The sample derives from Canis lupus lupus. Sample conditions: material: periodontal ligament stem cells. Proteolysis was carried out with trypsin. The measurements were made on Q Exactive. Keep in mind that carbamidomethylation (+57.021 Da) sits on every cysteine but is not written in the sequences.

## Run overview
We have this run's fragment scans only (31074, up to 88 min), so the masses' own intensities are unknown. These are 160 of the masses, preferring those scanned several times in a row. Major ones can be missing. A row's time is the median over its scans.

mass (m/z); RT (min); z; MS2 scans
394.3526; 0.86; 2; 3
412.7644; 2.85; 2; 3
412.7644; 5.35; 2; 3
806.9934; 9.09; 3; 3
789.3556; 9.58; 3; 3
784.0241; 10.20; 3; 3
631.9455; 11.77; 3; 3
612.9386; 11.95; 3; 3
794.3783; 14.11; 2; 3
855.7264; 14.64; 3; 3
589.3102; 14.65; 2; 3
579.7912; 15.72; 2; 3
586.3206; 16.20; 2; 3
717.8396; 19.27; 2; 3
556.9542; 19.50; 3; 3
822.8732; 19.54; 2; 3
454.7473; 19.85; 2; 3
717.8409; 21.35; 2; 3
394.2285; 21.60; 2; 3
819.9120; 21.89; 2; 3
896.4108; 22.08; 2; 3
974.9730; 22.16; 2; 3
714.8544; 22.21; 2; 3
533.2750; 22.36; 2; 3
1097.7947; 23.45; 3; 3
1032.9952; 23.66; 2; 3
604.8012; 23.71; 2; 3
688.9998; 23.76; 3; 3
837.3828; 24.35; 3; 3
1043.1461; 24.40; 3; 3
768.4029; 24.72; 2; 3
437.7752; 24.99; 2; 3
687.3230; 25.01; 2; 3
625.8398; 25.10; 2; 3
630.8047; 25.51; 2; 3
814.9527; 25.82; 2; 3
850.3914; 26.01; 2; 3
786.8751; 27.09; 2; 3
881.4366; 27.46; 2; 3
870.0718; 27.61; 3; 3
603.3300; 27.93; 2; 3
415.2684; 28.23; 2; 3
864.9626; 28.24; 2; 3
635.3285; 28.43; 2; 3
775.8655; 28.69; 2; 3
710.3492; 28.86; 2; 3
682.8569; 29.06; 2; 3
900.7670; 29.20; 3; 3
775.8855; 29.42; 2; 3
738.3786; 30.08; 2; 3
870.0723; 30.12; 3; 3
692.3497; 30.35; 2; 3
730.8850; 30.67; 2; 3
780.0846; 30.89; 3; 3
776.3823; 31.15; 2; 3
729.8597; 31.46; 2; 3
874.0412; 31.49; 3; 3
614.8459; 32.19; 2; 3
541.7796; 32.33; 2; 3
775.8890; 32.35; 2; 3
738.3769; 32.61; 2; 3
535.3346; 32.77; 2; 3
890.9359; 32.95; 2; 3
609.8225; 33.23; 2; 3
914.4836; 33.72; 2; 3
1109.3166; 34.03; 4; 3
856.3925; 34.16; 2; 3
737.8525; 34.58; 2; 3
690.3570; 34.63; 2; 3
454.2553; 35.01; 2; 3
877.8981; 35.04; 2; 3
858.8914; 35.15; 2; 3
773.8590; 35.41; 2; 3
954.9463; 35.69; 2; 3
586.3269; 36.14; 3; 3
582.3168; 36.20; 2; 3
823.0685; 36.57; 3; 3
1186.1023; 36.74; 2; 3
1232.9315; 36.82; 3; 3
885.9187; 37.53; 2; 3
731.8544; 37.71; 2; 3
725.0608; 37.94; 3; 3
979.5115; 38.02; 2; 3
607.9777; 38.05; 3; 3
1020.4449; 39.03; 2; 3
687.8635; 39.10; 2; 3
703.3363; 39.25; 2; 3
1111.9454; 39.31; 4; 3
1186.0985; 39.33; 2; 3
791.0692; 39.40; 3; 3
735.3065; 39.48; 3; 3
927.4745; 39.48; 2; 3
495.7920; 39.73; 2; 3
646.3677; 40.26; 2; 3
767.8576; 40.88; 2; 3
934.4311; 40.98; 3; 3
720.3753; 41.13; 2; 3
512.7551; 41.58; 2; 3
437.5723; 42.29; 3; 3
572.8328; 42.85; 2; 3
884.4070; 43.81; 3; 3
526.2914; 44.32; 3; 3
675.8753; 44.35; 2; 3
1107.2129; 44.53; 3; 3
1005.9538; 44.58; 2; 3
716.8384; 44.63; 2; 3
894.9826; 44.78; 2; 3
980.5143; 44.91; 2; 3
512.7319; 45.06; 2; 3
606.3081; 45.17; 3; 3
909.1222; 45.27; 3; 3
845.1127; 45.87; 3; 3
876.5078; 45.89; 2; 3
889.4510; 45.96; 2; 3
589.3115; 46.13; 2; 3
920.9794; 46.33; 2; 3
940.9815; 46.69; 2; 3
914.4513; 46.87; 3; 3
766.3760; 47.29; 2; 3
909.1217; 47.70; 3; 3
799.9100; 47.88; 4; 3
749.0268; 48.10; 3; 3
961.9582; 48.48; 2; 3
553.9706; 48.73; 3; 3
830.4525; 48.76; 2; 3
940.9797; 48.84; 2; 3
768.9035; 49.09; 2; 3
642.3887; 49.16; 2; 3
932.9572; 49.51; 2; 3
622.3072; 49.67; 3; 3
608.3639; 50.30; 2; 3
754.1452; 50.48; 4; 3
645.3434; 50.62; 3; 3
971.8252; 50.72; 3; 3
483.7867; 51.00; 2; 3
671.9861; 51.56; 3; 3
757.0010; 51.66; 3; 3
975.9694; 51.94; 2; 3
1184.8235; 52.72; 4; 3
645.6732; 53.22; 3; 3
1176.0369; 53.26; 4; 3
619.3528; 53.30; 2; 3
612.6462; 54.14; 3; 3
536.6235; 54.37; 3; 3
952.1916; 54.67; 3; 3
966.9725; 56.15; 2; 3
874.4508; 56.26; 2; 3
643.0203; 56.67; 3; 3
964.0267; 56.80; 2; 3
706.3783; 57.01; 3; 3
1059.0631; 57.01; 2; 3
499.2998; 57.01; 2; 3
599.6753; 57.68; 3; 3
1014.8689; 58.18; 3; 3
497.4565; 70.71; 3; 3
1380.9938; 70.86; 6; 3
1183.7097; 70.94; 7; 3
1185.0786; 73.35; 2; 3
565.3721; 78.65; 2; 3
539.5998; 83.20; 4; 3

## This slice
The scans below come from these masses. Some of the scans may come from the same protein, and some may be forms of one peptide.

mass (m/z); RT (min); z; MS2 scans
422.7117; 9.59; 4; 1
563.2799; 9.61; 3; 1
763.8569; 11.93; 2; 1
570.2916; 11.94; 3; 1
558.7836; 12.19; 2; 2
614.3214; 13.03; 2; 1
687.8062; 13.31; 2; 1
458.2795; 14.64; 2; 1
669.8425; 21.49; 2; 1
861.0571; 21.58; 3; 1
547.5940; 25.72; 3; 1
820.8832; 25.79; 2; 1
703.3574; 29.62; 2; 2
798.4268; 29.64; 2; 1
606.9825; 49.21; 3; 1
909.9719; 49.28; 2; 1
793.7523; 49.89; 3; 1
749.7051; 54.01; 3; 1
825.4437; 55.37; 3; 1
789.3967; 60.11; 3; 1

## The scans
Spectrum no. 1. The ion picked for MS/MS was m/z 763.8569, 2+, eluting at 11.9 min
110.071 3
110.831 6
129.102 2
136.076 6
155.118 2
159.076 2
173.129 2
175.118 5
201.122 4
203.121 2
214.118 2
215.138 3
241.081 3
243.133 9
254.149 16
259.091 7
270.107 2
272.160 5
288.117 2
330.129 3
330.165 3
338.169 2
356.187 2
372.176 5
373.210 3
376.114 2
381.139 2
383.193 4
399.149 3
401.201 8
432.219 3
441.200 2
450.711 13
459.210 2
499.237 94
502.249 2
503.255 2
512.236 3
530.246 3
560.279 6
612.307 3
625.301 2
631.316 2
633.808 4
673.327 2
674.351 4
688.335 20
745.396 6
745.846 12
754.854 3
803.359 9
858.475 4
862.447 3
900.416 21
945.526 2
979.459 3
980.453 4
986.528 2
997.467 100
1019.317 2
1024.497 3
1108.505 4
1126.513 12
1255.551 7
Interpreted peaks: 159.08 is b2 | 173.13 is int. SL-28 | 175.12 is y1 | 201.12 is int. SL | 215.14 is int. LE-28 | 241.08 is int. EE-18 | 243.13 is int. LE | 254.15 is b3-18 | 259.09 is int. EE | 270.11 is int. PDG | 272.16 is b3 | 330.17 is int. SLE | 372.18 is int. LEE | 373.21 is a4 | 383.19 is b4-18 | 401.20 is b4 | 432.22 is y4 | 450.71 is y10^2 | 459.21 is int. SLEE | 499.24 is y11^2 | 502.25 is a5 | 503.26 is y5 | 512.24 is b5-18 | 530.25 is b5 | 560.28 is y6 | 631.32 is y7 | 688.34 is y8 | 754.85 is prec-18^2 | 803.36 is y9 | 900.42 is y10 | 979.46 is y11-18 | 997.47 is y11 | 1108.51 is y12-18 | 1126.51 is y12 | 1255.55 is y13
Sequence: ASLEEPPDGAGAGAER, 99%

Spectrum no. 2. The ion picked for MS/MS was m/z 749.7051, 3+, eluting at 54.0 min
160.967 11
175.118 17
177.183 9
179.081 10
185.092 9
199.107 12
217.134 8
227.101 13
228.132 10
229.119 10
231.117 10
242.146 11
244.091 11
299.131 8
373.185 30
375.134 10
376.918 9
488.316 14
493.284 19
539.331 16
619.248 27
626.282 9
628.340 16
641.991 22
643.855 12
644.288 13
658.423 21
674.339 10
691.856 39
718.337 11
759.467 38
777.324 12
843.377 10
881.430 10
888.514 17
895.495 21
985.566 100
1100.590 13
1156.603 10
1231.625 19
Interpreted peaks: 175.12 is y1 | 199.11 is int. TP | 227.10 is int. PE | 242.15 is b2 | 244.09 is int. QD | 373.19 is int. PFQ | 375.13 is int. QMD | 488.32 is y4 | 493.28 is y9^2 | 619.25 is int. PFQMD | 626.28 is b6-18 | 644.29 is b6 | 658.42 is y6 | 759.47 is y7 | 881.43 is y16^2 | 888.51 is y8 | 985.57 is y9 | 1100.59 is y10 | 1231.63 is y11
Sequence: LQDEGTPFQMDPETGLITVR, 99%

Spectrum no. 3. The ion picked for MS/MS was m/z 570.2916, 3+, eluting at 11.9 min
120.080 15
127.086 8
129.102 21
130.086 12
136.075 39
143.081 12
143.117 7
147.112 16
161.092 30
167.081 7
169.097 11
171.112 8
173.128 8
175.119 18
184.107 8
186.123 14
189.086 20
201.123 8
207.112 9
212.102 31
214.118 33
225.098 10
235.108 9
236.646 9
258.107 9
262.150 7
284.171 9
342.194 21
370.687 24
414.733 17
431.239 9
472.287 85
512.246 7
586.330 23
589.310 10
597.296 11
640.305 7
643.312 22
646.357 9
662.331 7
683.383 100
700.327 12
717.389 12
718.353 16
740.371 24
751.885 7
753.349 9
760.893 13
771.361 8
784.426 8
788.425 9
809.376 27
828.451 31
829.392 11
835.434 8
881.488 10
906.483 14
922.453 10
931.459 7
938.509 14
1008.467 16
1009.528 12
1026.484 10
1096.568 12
Interpreted peaks: 161.09 is a2 | 173.13 is int. SL-28 | 175.12 is y1 | 184.11 is int. PN-28 | 189.09 is b2 | 201.12 is int. SL | 212.10 is int. PN | 225.10 is int. SH | 236.65 is y4^2 | 258.11 is b3-18 | 262.15 is y2 | 342.19 is y6^2 | 472.29 is y4 | 586.33 is y5 | 683.38 is y6 | 700.33 is b7 | 751.89 is y15-18^2 | 753.35 is b8-18 | 760.89 is y15^2 | 771.36 is b8 | 784.43 is y7 | 881.49 is y8 | 938.51 is y9 | 1008.47 is b11-18 | 1026.48 is b11 | 1096.57 is y11
Sequence: TSSLSHSAGPTPNPLSR, 99%

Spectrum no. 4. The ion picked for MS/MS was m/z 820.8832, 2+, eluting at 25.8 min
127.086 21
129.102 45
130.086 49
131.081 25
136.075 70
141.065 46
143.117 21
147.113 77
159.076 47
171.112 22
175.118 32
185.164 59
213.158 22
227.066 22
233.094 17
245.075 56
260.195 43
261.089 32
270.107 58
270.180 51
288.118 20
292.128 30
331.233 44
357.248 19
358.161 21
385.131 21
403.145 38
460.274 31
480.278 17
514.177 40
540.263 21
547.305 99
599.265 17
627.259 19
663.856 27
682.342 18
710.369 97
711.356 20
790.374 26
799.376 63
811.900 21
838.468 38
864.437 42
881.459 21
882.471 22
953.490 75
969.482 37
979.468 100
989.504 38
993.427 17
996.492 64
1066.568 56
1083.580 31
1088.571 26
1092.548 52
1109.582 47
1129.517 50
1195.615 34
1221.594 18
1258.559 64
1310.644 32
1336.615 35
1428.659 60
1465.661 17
Interpreted peaks: 129.10 is y1-18 | 130.09 is y1-17 | 131.08 is a2 | 136.08 is imm Y | 141.07 is b2-18 | 147.11 is y1 | 159.08 is b2 | 260.20 is y2 | 270.11 is b3-18 | 288.12 is b3 | 358.16 is int. DEL | 385.13 is b4-18 | 403.15 is b4 | 514.18 is b5-18 | 627.26 is b6-18 | 864.44 is y7-17 | 881.46 is y7 | 882.47 is y7+i | 979.47 is y8-17 | 996.49 is y8 | 1092.55 is y9-17 | 1109.58 is y9 | 1221.59 is y10-17 | 1336.62 is y11-17 | 1465.66 is y12-17
Sequence: GTEDELDKYSENLK, 99%
Probable co-eluting peptide: VIGIECSSISDYAVK/2 at m/z 820.92, with 213.16 is b2 | 270.18 is b3 | 480.28 is y4 | 682.34 is y6 | 969.48 is y9 | 1129.52 is y10 | 1258.56 is y11 | 1428.66 is y13

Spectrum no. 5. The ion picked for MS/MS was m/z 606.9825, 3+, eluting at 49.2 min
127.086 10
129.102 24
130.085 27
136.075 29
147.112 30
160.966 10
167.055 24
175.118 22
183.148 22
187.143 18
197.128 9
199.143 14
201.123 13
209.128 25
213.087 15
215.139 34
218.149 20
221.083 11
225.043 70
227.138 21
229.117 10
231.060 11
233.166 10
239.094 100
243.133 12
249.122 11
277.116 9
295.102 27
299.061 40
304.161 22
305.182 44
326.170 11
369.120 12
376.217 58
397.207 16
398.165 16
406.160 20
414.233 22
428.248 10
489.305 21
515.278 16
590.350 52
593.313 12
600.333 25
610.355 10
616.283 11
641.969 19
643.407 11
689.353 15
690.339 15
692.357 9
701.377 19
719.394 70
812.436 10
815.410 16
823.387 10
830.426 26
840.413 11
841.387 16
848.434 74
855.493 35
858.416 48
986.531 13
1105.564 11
Interpreted peaks: 129.10 is y1-18 | 130.09 is y1-17 | 147.11 is y1 | 201.12 is y2-17 | 215.14 is a2 | 218.15 is y2 | 229.12 is int. ID | 231.06 is int. DD | 243.13 is b2 | 305.18 is y3 | 376.22 is y4 | 397.21 is b3-17 | 414.23 is b3 | 489.31 is y5 | 515.28 is b4 | 590.35 is y6 | 610.36 is b5-18 | 701.38 is y7-18 | 719.39 is y7 | 830.43 is y8-18 | 840.41 is b7-18 | 841.39 is b7-17 | 848.43 is y8 | 858.42 is b7
Sequence: LEK[Carbamyl]TIDDLEETLASAK, 85%

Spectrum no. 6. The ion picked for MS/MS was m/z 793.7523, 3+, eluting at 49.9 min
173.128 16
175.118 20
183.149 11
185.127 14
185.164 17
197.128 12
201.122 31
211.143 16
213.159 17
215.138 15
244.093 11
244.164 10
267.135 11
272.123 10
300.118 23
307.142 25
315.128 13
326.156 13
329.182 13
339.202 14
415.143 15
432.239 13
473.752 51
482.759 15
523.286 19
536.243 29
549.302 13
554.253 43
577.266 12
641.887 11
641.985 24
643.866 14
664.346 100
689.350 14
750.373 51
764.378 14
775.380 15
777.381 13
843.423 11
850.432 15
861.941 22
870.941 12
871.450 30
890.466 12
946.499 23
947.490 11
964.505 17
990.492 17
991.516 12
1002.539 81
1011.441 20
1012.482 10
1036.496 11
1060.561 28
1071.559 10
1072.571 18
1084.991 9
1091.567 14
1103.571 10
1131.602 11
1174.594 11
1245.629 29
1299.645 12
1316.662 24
Interpreted peaks: 173.13 is int. SL-28 | 183.15 is int. LP-28 | 185.16 is int. VI-28 | 197.13 is int. PV | 201.12 is int. SL | 211.14 is int. LP | 213.16 is int. VI | 215.14 is int. IT | 244.09 is int. NE | 307.14 is y2 | 315.13 is int. ANE | 326.16 is b6^2 | 339.20 is int. PLQ | 473.75 is b9-18^2 | 482.76 is b9^2 | 523.29 is b10-18^2 | 536.24 is b5-18 | 554.25 is b5 | 664.35 is y5 | 689.35 is b13^2 | 750.37 is b7 | 775.38 is y6-17 | 946.50 is b9-18 | 964.51 is b9 | 1002.54 is y8 | 1245.63 is y10 | 1299.65 is y11-17 | 1316.66 is y11
Sequence: SHESLPVITVANEPLQPFLCK, 99%

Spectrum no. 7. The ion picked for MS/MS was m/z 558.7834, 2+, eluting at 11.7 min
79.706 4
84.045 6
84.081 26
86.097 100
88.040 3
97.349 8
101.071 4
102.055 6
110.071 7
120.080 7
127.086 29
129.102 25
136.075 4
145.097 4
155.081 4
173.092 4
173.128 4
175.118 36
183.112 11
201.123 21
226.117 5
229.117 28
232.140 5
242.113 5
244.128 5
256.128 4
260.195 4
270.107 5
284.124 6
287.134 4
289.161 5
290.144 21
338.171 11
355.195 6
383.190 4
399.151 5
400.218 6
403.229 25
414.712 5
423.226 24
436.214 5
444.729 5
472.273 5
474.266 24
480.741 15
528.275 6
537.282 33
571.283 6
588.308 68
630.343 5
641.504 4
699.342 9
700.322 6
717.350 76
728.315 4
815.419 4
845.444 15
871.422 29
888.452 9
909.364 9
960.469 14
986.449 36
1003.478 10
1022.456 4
Interpreted peaks: 84.05 is imm E-18 | 86.10 is imm L/I | 88.04 is imm D | 102.06 is imm E | 175.12 is y1 | 201.12 is a2 | 229.12 is b2 | 256.13 is b4-18^2 | 287.13 is int. DK[Carbamyl] | 290.14 is y2 | 383.19 is b3-17 | 400.22 is b3 | 403.23 is y3 | 436.21 is y7-17^2 | 444.73 is y7^2 | 474.27 is y4 | 571.28 is y5-17 | 588.31 is y5 | 699.34 is y6-18 | 700.32 is y6-17 | 717.35 is y6 | 871.42 is y7-17 | 888.45 is y7 | 986.45 is y8-17 | 1003.48 is y8
Sequence: LDK[Carbamyl]ENALDR, 35%; LDK[Carbamyl]ENAIDR, 35%; [Carbamyl]-LDKENALDR, 15%

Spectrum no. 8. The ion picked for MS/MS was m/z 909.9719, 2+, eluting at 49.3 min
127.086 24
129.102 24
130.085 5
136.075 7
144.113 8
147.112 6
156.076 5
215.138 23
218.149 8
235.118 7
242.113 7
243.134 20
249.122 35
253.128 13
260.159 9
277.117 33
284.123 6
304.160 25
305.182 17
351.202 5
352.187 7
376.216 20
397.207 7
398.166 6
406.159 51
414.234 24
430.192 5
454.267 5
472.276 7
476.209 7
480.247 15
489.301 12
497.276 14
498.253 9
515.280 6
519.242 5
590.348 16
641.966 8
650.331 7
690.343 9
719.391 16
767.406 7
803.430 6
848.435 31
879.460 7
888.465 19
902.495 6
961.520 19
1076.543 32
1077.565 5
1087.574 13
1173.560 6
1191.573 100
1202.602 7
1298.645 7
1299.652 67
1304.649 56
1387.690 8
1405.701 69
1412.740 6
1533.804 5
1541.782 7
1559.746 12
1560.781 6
Same neutral mass as scan 5, in a different charge state and at about the same time. The peaks in common include scan 5's y1, y2, y3, y4, y5, y6, y7 and y8.
Interpreted peaks: 129.10 is y1-18 | 130.09 is y1-17 | 147.11 is y1 | 215.14 is a2 | 218.15 is y2 | 243.13 is b2 | 305.18 is y3 | 376.22 is y4 | 397.21 is b3-17 | 414.23 is b3 | 472.28 is y5-17 | 489.30 is y5 | 498.25 is b4-17 | 515.28 is b4 | 590.35 is y6 | 719.39 is y7 | 848.44 is y8 | 961.52 is y9 | 1076.54 is y10 | 1173.56 is y11-18 | 1191.57 is y11 | 1304.65 is y12 | 1387.69 is y13-18 | 1405.70 is y13
Sequence: LEK[Carbamyl]TIDDLEETLASAK, 90%

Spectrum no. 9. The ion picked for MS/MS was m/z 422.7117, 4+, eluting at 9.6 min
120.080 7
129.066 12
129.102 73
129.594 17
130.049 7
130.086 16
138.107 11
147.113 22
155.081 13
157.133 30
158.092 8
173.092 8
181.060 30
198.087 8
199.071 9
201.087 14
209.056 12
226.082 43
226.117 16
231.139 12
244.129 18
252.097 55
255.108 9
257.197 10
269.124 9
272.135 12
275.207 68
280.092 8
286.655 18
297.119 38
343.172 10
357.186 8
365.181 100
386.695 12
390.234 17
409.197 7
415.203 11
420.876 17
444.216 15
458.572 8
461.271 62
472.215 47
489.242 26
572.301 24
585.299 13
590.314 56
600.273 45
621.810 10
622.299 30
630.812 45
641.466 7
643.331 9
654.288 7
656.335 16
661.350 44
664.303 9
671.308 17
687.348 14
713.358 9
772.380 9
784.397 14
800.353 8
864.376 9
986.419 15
Interpreted peaks: 129.10 is y1-18 | 129.59 is y2-17^2 | 130.09 is y1-17 | 138.11 is y2^2 | 147.11 is y1 | 173.09 is int. AE-28 | 201.09 is int. AE | 226.08 is b2-18 | 231.14 is y4^2 | 244.13 is int. DK | 257.20 is y2-18 | 272.14 is int. DR | 275.21 is y2 | 286.66 is y5-18^2 | 297.12 is b3-18 | 343.17 is int. DRA | 357.19 is int. RAE | 386.70 is y7-17^2 | 390.23 is y3 | 420.88 is y11^3 | 458.57 is y12^3 | 461.27 is y4 | 472.22 is int. DRAE | 572.30 is y5-18 | 590.31 is y5 | 621.81 is y11-18^2 | 622.30 is y11-17^2 | 630.81 is y11^2 | 661.35 is y6 | 687.35 is y12^2 | 772.38 is y7-17
Sequence: ENALDRAEQAEADKK, 50%; ENAIDRAEQAEADKK, 50%

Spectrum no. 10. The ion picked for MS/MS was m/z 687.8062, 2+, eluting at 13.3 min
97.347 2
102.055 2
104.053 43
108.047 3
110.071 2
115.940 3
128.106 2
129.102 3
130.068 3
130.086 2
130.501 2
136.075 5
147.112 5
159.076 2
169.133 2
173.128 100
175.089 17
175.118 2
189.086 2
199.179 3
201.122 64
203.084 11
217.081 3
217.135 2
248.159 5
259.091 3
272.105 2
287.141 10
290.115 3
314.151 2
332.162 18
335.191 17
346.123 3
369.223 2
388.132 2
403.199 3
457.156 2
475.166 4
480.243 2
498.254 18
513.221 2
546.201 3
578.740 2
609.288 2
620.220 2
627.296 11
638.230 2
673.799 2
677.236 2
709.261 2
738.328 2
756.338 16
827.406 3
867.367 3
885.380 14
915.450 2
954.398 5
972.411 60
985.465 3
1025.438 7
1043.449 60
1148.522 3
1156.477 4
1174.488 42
Interpreted peaks: 102.06 is imm E | 104.05 is imm M | 129.10 is y1-18 | 130.09 is y1-17 | 136.08 is imm Y | 147.11 is y1 | 159.08 is int. AS | 173.13 is a2 | 175.09 is int. MA-28 | 189.09 is int. ST | 201.12 is b2 | 203.08 is int. MA | 217.08 is int. SE | 248.16 is y2 | 259.09 is int. EE | 272.11 is int. MAS-18 | 290.12 is int. MAS | 314.15 is b3-18 | 332.16 is b3 | 335.19 is y3 | 346.12 is int. SEE | 388.13 is int. EEE | 403.20 is b4 | 475.17 is int. SEEE | 480.24 is y4-18 | 498.25 is y4 | 513.22 is y9-18^2 | 578.74 is y10-18^2 | 609.29 is y5-18 | 627.30 is y5 | 738.33 is y6-18 | 756.34 is y6 | 867.37 is y7-18 | 885.38 is y7 | 954.40 is y8-18 | 972.41 is y8 | 1025.44 is y9-18 | 1043.45 is y9 | 1156.48 is y10-18 | 1174.49 is y10
Sequence: SLMASEEEYSTK, 99%

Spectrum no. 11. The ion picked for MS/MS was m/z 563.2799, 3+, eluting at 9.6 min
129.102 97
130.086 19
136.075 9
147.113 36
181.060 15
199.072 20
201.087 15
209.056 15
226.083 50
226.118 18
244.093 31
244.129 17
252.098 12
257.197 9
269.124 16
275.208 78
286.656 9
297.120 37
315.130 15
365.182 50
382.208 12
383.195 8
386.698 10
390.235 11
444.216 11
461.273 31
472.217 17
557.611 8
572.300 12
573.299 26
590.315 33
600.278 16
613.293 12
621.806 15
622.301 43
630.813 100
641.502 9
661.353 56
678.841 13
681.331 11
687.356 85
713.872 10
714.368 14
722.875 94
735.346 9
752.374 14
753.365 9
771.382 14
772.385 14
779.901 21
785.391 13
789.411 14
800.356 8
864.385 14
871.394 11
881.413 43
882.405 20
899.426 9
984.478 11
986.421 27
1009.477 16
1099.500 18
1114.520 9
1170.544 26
Interpreted peaks: 129.10 is y1-18 | 130.09 is y1-17 | 147.11 is y1 | 201.09 is int. AE | 226.08 is b2-18 | 244.09 is b2 | 244.13 is int. DK | 257.20 is y2-18 | 275.21 is y2 | 286.66 is y5-18^2 | 297.12 is b3-18 | 315.13 is b3 | 386.70 is y7-17^2 | 390.24 is y3 | 461.27 is y4 | 472.22 is int. DRAE | 557.61 is prec-17^3 | 572.30 is y5-18 | 573.30 is y10^2 | 590.32 is y5 | 621.81 is y11-18^2 | 622.30 is y11-17^2 | 630.81 is y11^2 | 661.35 is y6 | 678.84 is y12-17^2 | 681.33 is b6-18 | 687.36 is y12^2 | 713.87 is y13-18^2 | 714.37 is y13-17^2 | 722.88 is y13^2 | 752.37 is b7-18 | 771.38 is y14-17^2 | 772.39 is y7-17 | 779.90 is y14^2 | 789.41 is y7 | 881.41 is b8-18 | 899.43 is b8 | 1009.48 is b9-18
Sequence: ENALDRAEQAEADKK, 50%; ENAIDRAEQAEADKK, 50%

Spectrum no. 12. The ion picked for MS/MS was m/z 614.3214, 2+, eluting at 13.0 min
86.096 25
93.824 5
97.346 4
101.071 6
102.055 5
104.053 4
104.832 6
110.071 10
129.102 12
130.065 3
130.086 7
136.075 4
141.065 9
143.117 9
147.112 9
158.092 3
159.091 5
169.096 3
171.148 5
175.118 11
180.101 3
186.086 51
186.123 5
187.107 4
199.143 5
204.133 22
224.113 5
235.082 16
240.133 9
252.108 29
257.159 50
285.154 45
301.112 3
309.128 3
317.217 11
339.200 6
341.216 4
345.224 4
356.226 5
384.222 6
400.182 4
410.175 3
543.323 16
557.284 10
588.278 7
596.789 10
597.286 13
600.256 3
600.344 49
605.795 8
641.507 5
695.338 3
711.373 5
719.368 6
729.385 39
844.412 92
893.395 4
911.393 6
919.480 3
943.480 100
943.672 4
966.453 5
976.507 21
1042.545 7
Interpreted peaks: 86.10 is imm L/I | 102.06 is imm E | 158.09 is a3 | 171.15 is int. VV-28 | 175.12 is y1 | 186.09 is b3 | 199.14 is int. VV | 257.16 is a4 | 285.15 is b4 | 345.22 is y3 | 356.23 is a5 | 384.22 is b5 | 543.32 is y5 | 600.34 is y6 | 711.37 is y7-18 | 729.39 is y7 | 844.41 is y8 | 943.48 is y9 | 1042.55 is y10
Sequence: GGAVVDEGPTGIR, 99%

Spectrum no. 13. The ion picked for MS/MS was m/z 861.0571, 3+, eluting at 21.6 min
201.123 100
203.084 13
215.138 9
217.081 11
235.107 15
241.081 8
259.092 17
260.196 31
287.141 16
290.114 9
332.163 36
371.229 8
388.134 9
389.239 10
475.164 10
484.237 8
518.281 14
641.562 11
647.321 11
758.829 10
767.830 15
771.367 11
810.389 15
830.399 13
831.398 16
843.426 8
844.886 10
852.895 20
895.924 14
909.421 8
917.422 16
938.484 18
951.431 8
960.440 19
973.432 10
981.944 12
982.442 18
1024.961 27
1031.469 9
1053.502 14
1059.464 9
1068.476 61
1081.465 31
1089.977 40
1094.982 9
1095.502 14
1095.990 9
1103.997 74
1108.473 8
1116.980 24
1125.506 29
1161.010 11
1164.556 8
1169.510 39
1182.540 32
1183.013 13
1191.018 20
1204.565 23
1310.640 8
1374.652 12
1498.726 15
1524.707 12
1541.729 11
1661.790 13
Interpreted peaks: -
Sequence: unidentified

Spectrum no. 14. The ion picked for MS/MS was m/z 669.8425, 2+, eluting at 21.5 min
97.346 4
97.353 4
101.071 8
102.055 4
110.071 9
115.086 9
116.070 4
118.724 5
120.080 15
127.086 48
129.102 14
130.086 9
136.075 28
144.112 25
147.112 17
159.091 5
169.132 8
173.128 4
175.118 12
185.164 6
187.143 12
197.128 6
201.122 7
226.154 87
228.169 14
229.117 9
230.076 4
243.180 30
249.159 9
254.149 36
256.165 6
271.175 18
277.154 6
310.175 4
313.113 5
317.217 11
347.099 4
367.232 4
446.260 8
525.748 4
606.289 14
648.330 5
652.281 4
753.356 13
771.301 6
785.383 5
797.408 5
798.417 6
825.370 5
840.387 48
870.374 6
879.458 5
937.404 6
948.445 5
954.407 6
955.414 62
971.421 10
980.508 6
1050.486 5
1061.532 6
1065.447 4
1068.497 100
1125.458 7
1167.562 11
Interpreted peaks: 101.07 is imm Q | 102.06 is imm E | 129.10 is y1-18 | 130.09 is y1-17 | 136.08 is imm Y | 147.11 is y1 | 201.12 is int. LD-28 | 229.12 is int. LD | 243.18 is a3 | 254.15 is b3-17 | 271.18 is b3 | 367.23 is b4-17 | 525.75 is y8-18^2 | 840.39 is y6 | 937.40 is y7-18 | 955.41 is y7 | 1050.49 is y8-18 | 1068.50 is y8
Sequence: AKALDYELCQK, 50%

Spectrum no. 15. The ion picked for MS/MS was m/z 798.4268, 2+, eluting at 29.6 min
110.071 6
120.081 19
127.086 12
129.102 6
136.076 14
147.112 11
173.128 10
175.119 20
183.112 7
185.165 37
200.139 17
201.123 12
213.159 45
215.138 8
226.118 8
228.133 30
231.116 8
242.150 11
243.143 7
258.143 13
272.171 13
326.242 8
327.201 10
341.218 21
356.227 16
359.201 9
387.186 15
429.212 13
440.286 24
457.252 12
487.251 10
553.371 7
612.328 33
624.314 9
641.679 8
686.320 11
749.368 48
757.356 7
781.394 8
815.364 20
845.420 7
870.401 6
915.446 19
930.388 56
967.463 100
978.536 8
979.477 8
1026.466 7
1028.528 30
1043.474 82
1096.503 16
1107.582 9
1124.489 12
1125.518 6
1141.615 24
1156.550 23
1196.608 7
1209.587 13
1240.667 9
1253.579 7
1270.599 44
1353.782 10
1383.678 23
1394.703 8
Interpreted peaks: 175.12 is y1 | 185.17 is a2 | 213.16 is b2 | 272.17 is y2 | 326.24 is b3 | 341.22 is int. IIN | 440.29 is b4 | 457.25 is y4 | 553.37 is b5 | 686.32 is y6 | 815.36 is y7 | 930.39 is y8 | 1043.47 is y9 | 1156.55 is y10 | 1253.58 is y11-17 | 1270.60 is y11 | 1383.68 is y12
Sequence: VIINILDENDNAPR, 99%
Probable co-eluting peptide: SGLELEPEEPPGWR/2 at m/z 798.39, with 258.14 is b3 | 387.19 is b4 | 612.33 is y5 | 967.46 is y8 | 1096.50 is y9 | 1209.59 is y10

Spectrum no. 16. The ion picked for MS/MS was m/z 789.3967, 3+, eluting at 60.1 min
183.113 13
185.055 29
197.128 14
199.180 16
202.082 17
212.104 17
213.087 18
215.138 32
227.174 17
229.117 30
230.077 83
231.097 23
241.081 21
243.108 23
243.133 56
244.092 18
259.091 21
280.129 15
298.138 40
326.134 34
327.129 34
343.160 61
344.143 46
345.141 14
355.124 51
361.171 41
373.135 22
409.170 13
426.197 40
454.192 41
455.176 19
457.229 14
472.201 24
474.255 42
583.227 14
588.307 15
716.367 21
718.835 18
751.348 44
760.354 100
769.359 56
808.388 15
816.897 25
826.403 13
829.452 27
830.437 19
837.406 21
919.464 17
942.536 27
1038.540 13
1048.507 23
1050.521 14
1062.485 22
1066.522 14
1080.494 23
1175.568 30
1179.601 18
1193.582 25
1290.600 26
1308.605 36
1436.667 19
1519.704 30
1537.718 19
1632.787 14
Interpreted peaks: 197.13 is int. TL-18 | 199.18 is int. LL-28 | 215.14 is int. TL | 227.17 is int. LL | 229.12 is y2-17 | 231.10 is a2 | 241.08 is b2-18 | 243.13 is int. EI | 244.09 is int. EN | 259.09 is b2 | 343.16 is y3-17 | 345.14 is a3 | 355.12 is b3-18 | 373.14 is b3 | 426.20 is b7^2 | 454.19 is b4-18 | 455.18 is b4-17 | 472.20 is b4 | 718.84 is b12^2 | 760.35 is b13-18^2 | 769.36 is b13^2 | 816.90 is b14-18^2 | 1062.49 is b9-18 | 1080.49 is b9 | 1175.57 is b10-18 | 1193.58 is b10 | 1290.60 is b11-18 | 1308.61 is b11 | 1436.67 is b12 | 1519.70 is b13-18 | 1537.72 is b13 | 1632.79 is b14-18
Sequence: EENVEIHQTLDQTLLELNNL selected as M+1, 90%
Probable co-eluting peptide: NQILNLTTDNANILLQIDNAR/3 at m/z 789.76, with 243.11 is b2 | 588.31 is y5 | 716.37 is y6 | 829.45 is y7 | 942.54 is y8

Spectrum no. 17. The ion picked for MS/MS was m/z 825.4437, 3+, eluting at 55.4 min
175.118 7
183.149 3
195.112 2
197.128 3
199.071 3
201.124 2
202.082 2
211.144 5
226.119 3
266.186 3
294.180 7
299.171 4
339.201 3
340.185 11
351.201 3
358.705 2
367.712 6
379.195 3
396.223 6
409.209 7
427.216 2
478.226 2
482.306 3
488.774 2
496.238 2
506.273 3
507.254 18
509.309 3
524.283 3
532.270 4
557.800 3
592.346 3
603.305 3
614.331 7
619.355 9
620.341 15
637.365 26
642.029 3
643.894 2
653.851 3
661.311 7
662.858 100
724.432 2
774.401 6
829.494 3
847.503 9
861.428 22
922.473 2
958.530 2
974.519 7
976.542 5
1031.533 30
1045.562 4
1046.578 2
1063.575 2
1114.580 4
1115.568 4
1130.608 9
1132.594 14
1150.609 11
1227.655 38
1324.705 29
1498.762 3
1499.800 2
Interpreted peaks: 175.12 is y1 | 183.15 is int. PI-28 | 195.11 is int. PP | 197.13 is int. PV | 201.12 is int. LS | 211.14 is int. PI | 226.12 is b2 | 294.18 is int. PPV | 299.17 is int. IGQ | 339.20 is b3 | 340.19 is int. PLE | 351.20 is int. PPVG | 379.20 is b4-17 | 396.22 is b4 | 427.22 is int. PLES | 506.27 is b5-18 | 507.25 is b5-17 | 509.31 is int. PIGQI | 524.28 is b5 | 532.27 is y4 | 614.33 is y11^2 | 619.36 is b6-18 | 620.34 is b6-17 | 637.37 is b6 | 653.85 is y12-18^2 | 661.31 is y5 | 662.86 is y12^2 | 774.40 is y6 | 829.49 is b8-18 | 847.50 is b8 | 861.43 is y7 | 958.53 is b9-18 | 974.52 is y8 | 976.54 is b9 | 1031.53 is y9 | 1045.56 is b10-18 | 1063.58 is b10 | 1130.61 is y10 | 1132.59 is b11-18 | 1150.61 is b11 | 1227.66 is y11 | 1324.71 is y12 | 1498.76 is y14
Sequence: QPIGQIPLESSPPVGLSIEEVER, 99%

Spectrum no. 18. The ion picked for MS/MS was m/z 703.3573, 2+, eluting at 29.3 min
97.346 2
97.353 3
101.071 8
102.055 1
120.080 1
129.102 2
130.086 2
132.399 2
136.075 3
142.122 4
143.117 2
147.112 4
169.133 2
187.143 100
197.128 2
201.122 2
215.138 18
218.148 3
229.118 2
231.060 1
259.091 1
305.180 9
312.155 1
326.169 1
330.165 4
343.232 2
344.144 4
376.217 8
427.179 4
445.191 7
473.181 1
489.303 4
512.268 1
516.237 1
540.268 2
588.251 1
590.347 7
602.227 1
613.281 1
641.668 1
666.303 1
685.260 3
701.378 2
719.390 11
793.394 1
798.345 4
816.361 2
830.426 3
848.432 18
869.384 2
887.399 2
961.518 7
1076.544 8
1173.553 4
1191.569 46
Compared with scan 5, this peptide measures about 413.23 Da lighter. Shared peaks include that scan's y1, y2, y3, y4, y5, y6, y7 and y8. Shifted by that mass: scan 5's b7 to 445.19 (b4 here).
Interpreted peaks: 102.06 is imm E | 129.10 is y1-18 | 130.09 is y1-17 | 147.11 is y1 | 187.14 is a2 | 197.13 is b2-18 | 201.12 is y2-17 | 215.14 is b2 | 218.15 is y2 | 229.12 is int. ID | 231.06 is int. DD | 259.09 is int. EE | 305.18 is y3 | 312.16 is b3-18 | 330.17 is b3 | 344.14 is int. IDD | 376.22 is y4 | 427.18 is b4-18 | 445.19 is b4 | 489.30 is y5 | 540.27 is b5-18 | 590.35 is y6 | 701.38 is y7-18 | 719.39 is y7 | 798.35 is b7-18 | 816.36 is b7 | 830.43 is y8-18 | 848.43 is y8 | 961.52 is y9 | 1076.54 is y10 | 1173.55 is y11-18 | 1191.57 is y11
Sequence: TIDDLEETLASAK, 99%

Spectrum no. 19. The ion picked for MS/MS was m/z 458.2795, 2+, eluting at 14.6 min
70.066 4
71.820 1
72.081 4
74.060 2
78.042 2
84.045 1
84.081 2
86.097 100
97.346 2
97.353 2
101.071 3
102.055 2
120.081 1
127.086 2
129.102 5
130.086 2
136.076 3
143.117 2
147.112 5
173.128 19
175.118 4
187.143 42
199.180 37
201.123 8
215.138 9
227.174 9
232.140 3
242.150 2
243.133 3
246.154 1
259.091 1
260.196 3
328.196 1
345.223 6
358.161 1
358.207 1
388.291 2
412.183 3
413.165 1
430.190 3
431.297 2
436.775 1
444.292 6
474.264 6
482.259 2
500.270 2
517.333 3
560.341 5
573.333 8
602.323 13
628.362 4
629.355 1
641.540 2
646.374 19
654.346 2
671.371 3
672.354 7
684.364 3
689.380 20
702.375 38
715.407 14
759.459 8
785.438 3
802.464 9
Interpreted peaks: 84.05 is imm E-18 | 84.08 is imm K-17 | 86.10 is imm L/I | 102.06 is imm E | 129.10 is y1-18 | 130.09 is y1-17 | 147.11 is y1 | 199.18 is a2 | 215.14 is int. LE-28 | 227.17 is b2 | 243.13 is int. LE | 259.09 is int. EE | 260.20 is y2 | 412.18 is int. EEK[Carbamyl]-18 | 430.19 is int. EEK[Carbamyl] | 431.30 is y3 | 560.34 is y4 | 671.37 is y5-18 | 672.35 is y5-17 | 689.38 is y5 | 785.44 is y6-17 | 802.46 is y6
Sequence: LLEEK[Carbamyl]LK, 90%

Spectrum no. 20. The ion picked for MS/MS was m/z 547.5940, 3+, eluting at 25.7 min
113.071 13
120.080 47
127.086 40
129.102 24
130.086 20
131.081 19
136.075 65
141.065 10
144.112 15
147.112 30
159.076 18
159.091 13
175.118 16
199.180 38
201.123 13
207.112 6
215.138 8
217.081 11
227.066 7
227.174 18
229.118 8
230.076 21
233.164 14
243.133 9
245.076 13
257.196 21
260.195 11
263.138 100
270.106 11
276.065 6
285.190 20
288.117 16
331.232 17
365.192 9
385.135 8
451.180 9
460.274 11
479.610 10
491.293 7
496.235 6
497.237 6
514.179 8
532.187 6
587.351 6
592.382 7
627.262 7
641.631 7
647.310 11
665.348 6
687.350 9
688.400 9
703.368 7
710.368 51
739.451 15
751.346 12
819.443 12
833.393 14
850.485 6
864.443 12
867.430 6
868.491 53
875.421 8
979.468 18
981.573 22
Same neutral mass as scan 4, in a different charge state and at about the same time. Recurring here: that scan's b2, b3, y1 and y2.
Interpreted peaks: 129.10 is y1-18 | 130.09 is y1-17 | 131.08 is a2 | 136.08 is imm Y | 141.07 is b2-18 | 147.11 is y1 | 159.08 is b2 | 260.20 is y2 | 270.11 is b3-18 | 288.12 is b3 | 385.14 is b4-18 | 514.18 is b5-18 | 532.19 is b5 | 627.26 is b6-18 | 864.44 is y7-17 | 979.47 is y8-17
Sequence: GTEDELDKYSENLK, 90%
Probable co-eluting peptide: ILEFFGLKK/2 at m/z 547.84, with 227.17 is b2 | 592.38 is y5 | 739.45 is y6 | 868.49 is y7 | 981.57 is y8

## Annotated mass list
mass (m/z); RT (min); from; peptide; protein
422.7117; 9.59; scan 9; ENALDRAEQAEADKK (I or L uncertain); TPM2
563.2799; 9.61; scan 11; ENALDRAEQAEADKK (I or L uncertain); TPM2
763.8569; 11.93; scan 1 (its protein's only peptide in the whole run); ASLEEPPDGAGAGAER; Phosphatidylserine synthase (A0A8C0TLV0) (rests on one peptide)
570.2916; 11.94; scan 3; TSSLSHSAGPTPNPLSR; FAT4
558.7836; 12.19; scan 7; LDK[Carbamyl]ENALDR (site uncertain); TPM2
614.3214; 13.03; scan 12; GGAVVDEGPTGIR; SLC16A3
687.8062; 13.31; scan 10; SLMASEEEYSTK; TPM2
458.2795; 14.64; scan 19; LLEEK[Carbamyl]LK; TPM2
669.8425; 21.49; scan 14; AKALDYELCQK (only a guess); FAT4, if the peptide is right
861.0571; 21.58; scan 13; unassigned; -
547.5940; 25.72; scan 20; GTEDELDKYSENLK; a variant or close relative of TPM2
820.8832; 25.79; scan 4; GTEDELDKYSENLK; a variant or close relative of TPM2
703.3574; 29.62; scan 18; TIDDLEETLASAK; TPM2
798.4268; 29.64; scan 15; VIINILDENDNAPR; FAT4
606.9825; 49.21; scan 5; LEK[Carbamyl]TIDDLEETLASAK; TPM2
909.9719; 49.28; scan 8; LEK[Carbamyl]TIDDLEETLASAK; TPM2
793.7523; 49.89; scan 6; SHESLPVITVANEPLQPFLCK; FAT4
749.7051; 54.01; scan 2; LQDEGTPFQMDPETGLITVR; FAT4
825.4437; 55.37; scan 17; QPIGQIPLESSPPVGLSIEEVER; FAT4
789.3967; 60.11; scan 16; EENVEIHQTLDQTLLELNNL selected as M+1; TPM2

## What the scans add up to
- Scans 2, 3, 6, 15 and 17: 5 peptides of Protocadherin Fat 4 (FAT4, A0A8P0S9M8). These scans cover residues 289-308, 2761-2774, 3831-3851, 4685-4701 and 4773-4795 of its 4982 residues. Scan 14 may belong here too.
- Scans 4, 5, 7, 8, 9, 10, 11, 16, 18, 19 and 20: 8 peptides of Tropomyosin alpha-4 chain (TPM2, A0A8C0N3P5) or of its close relatives.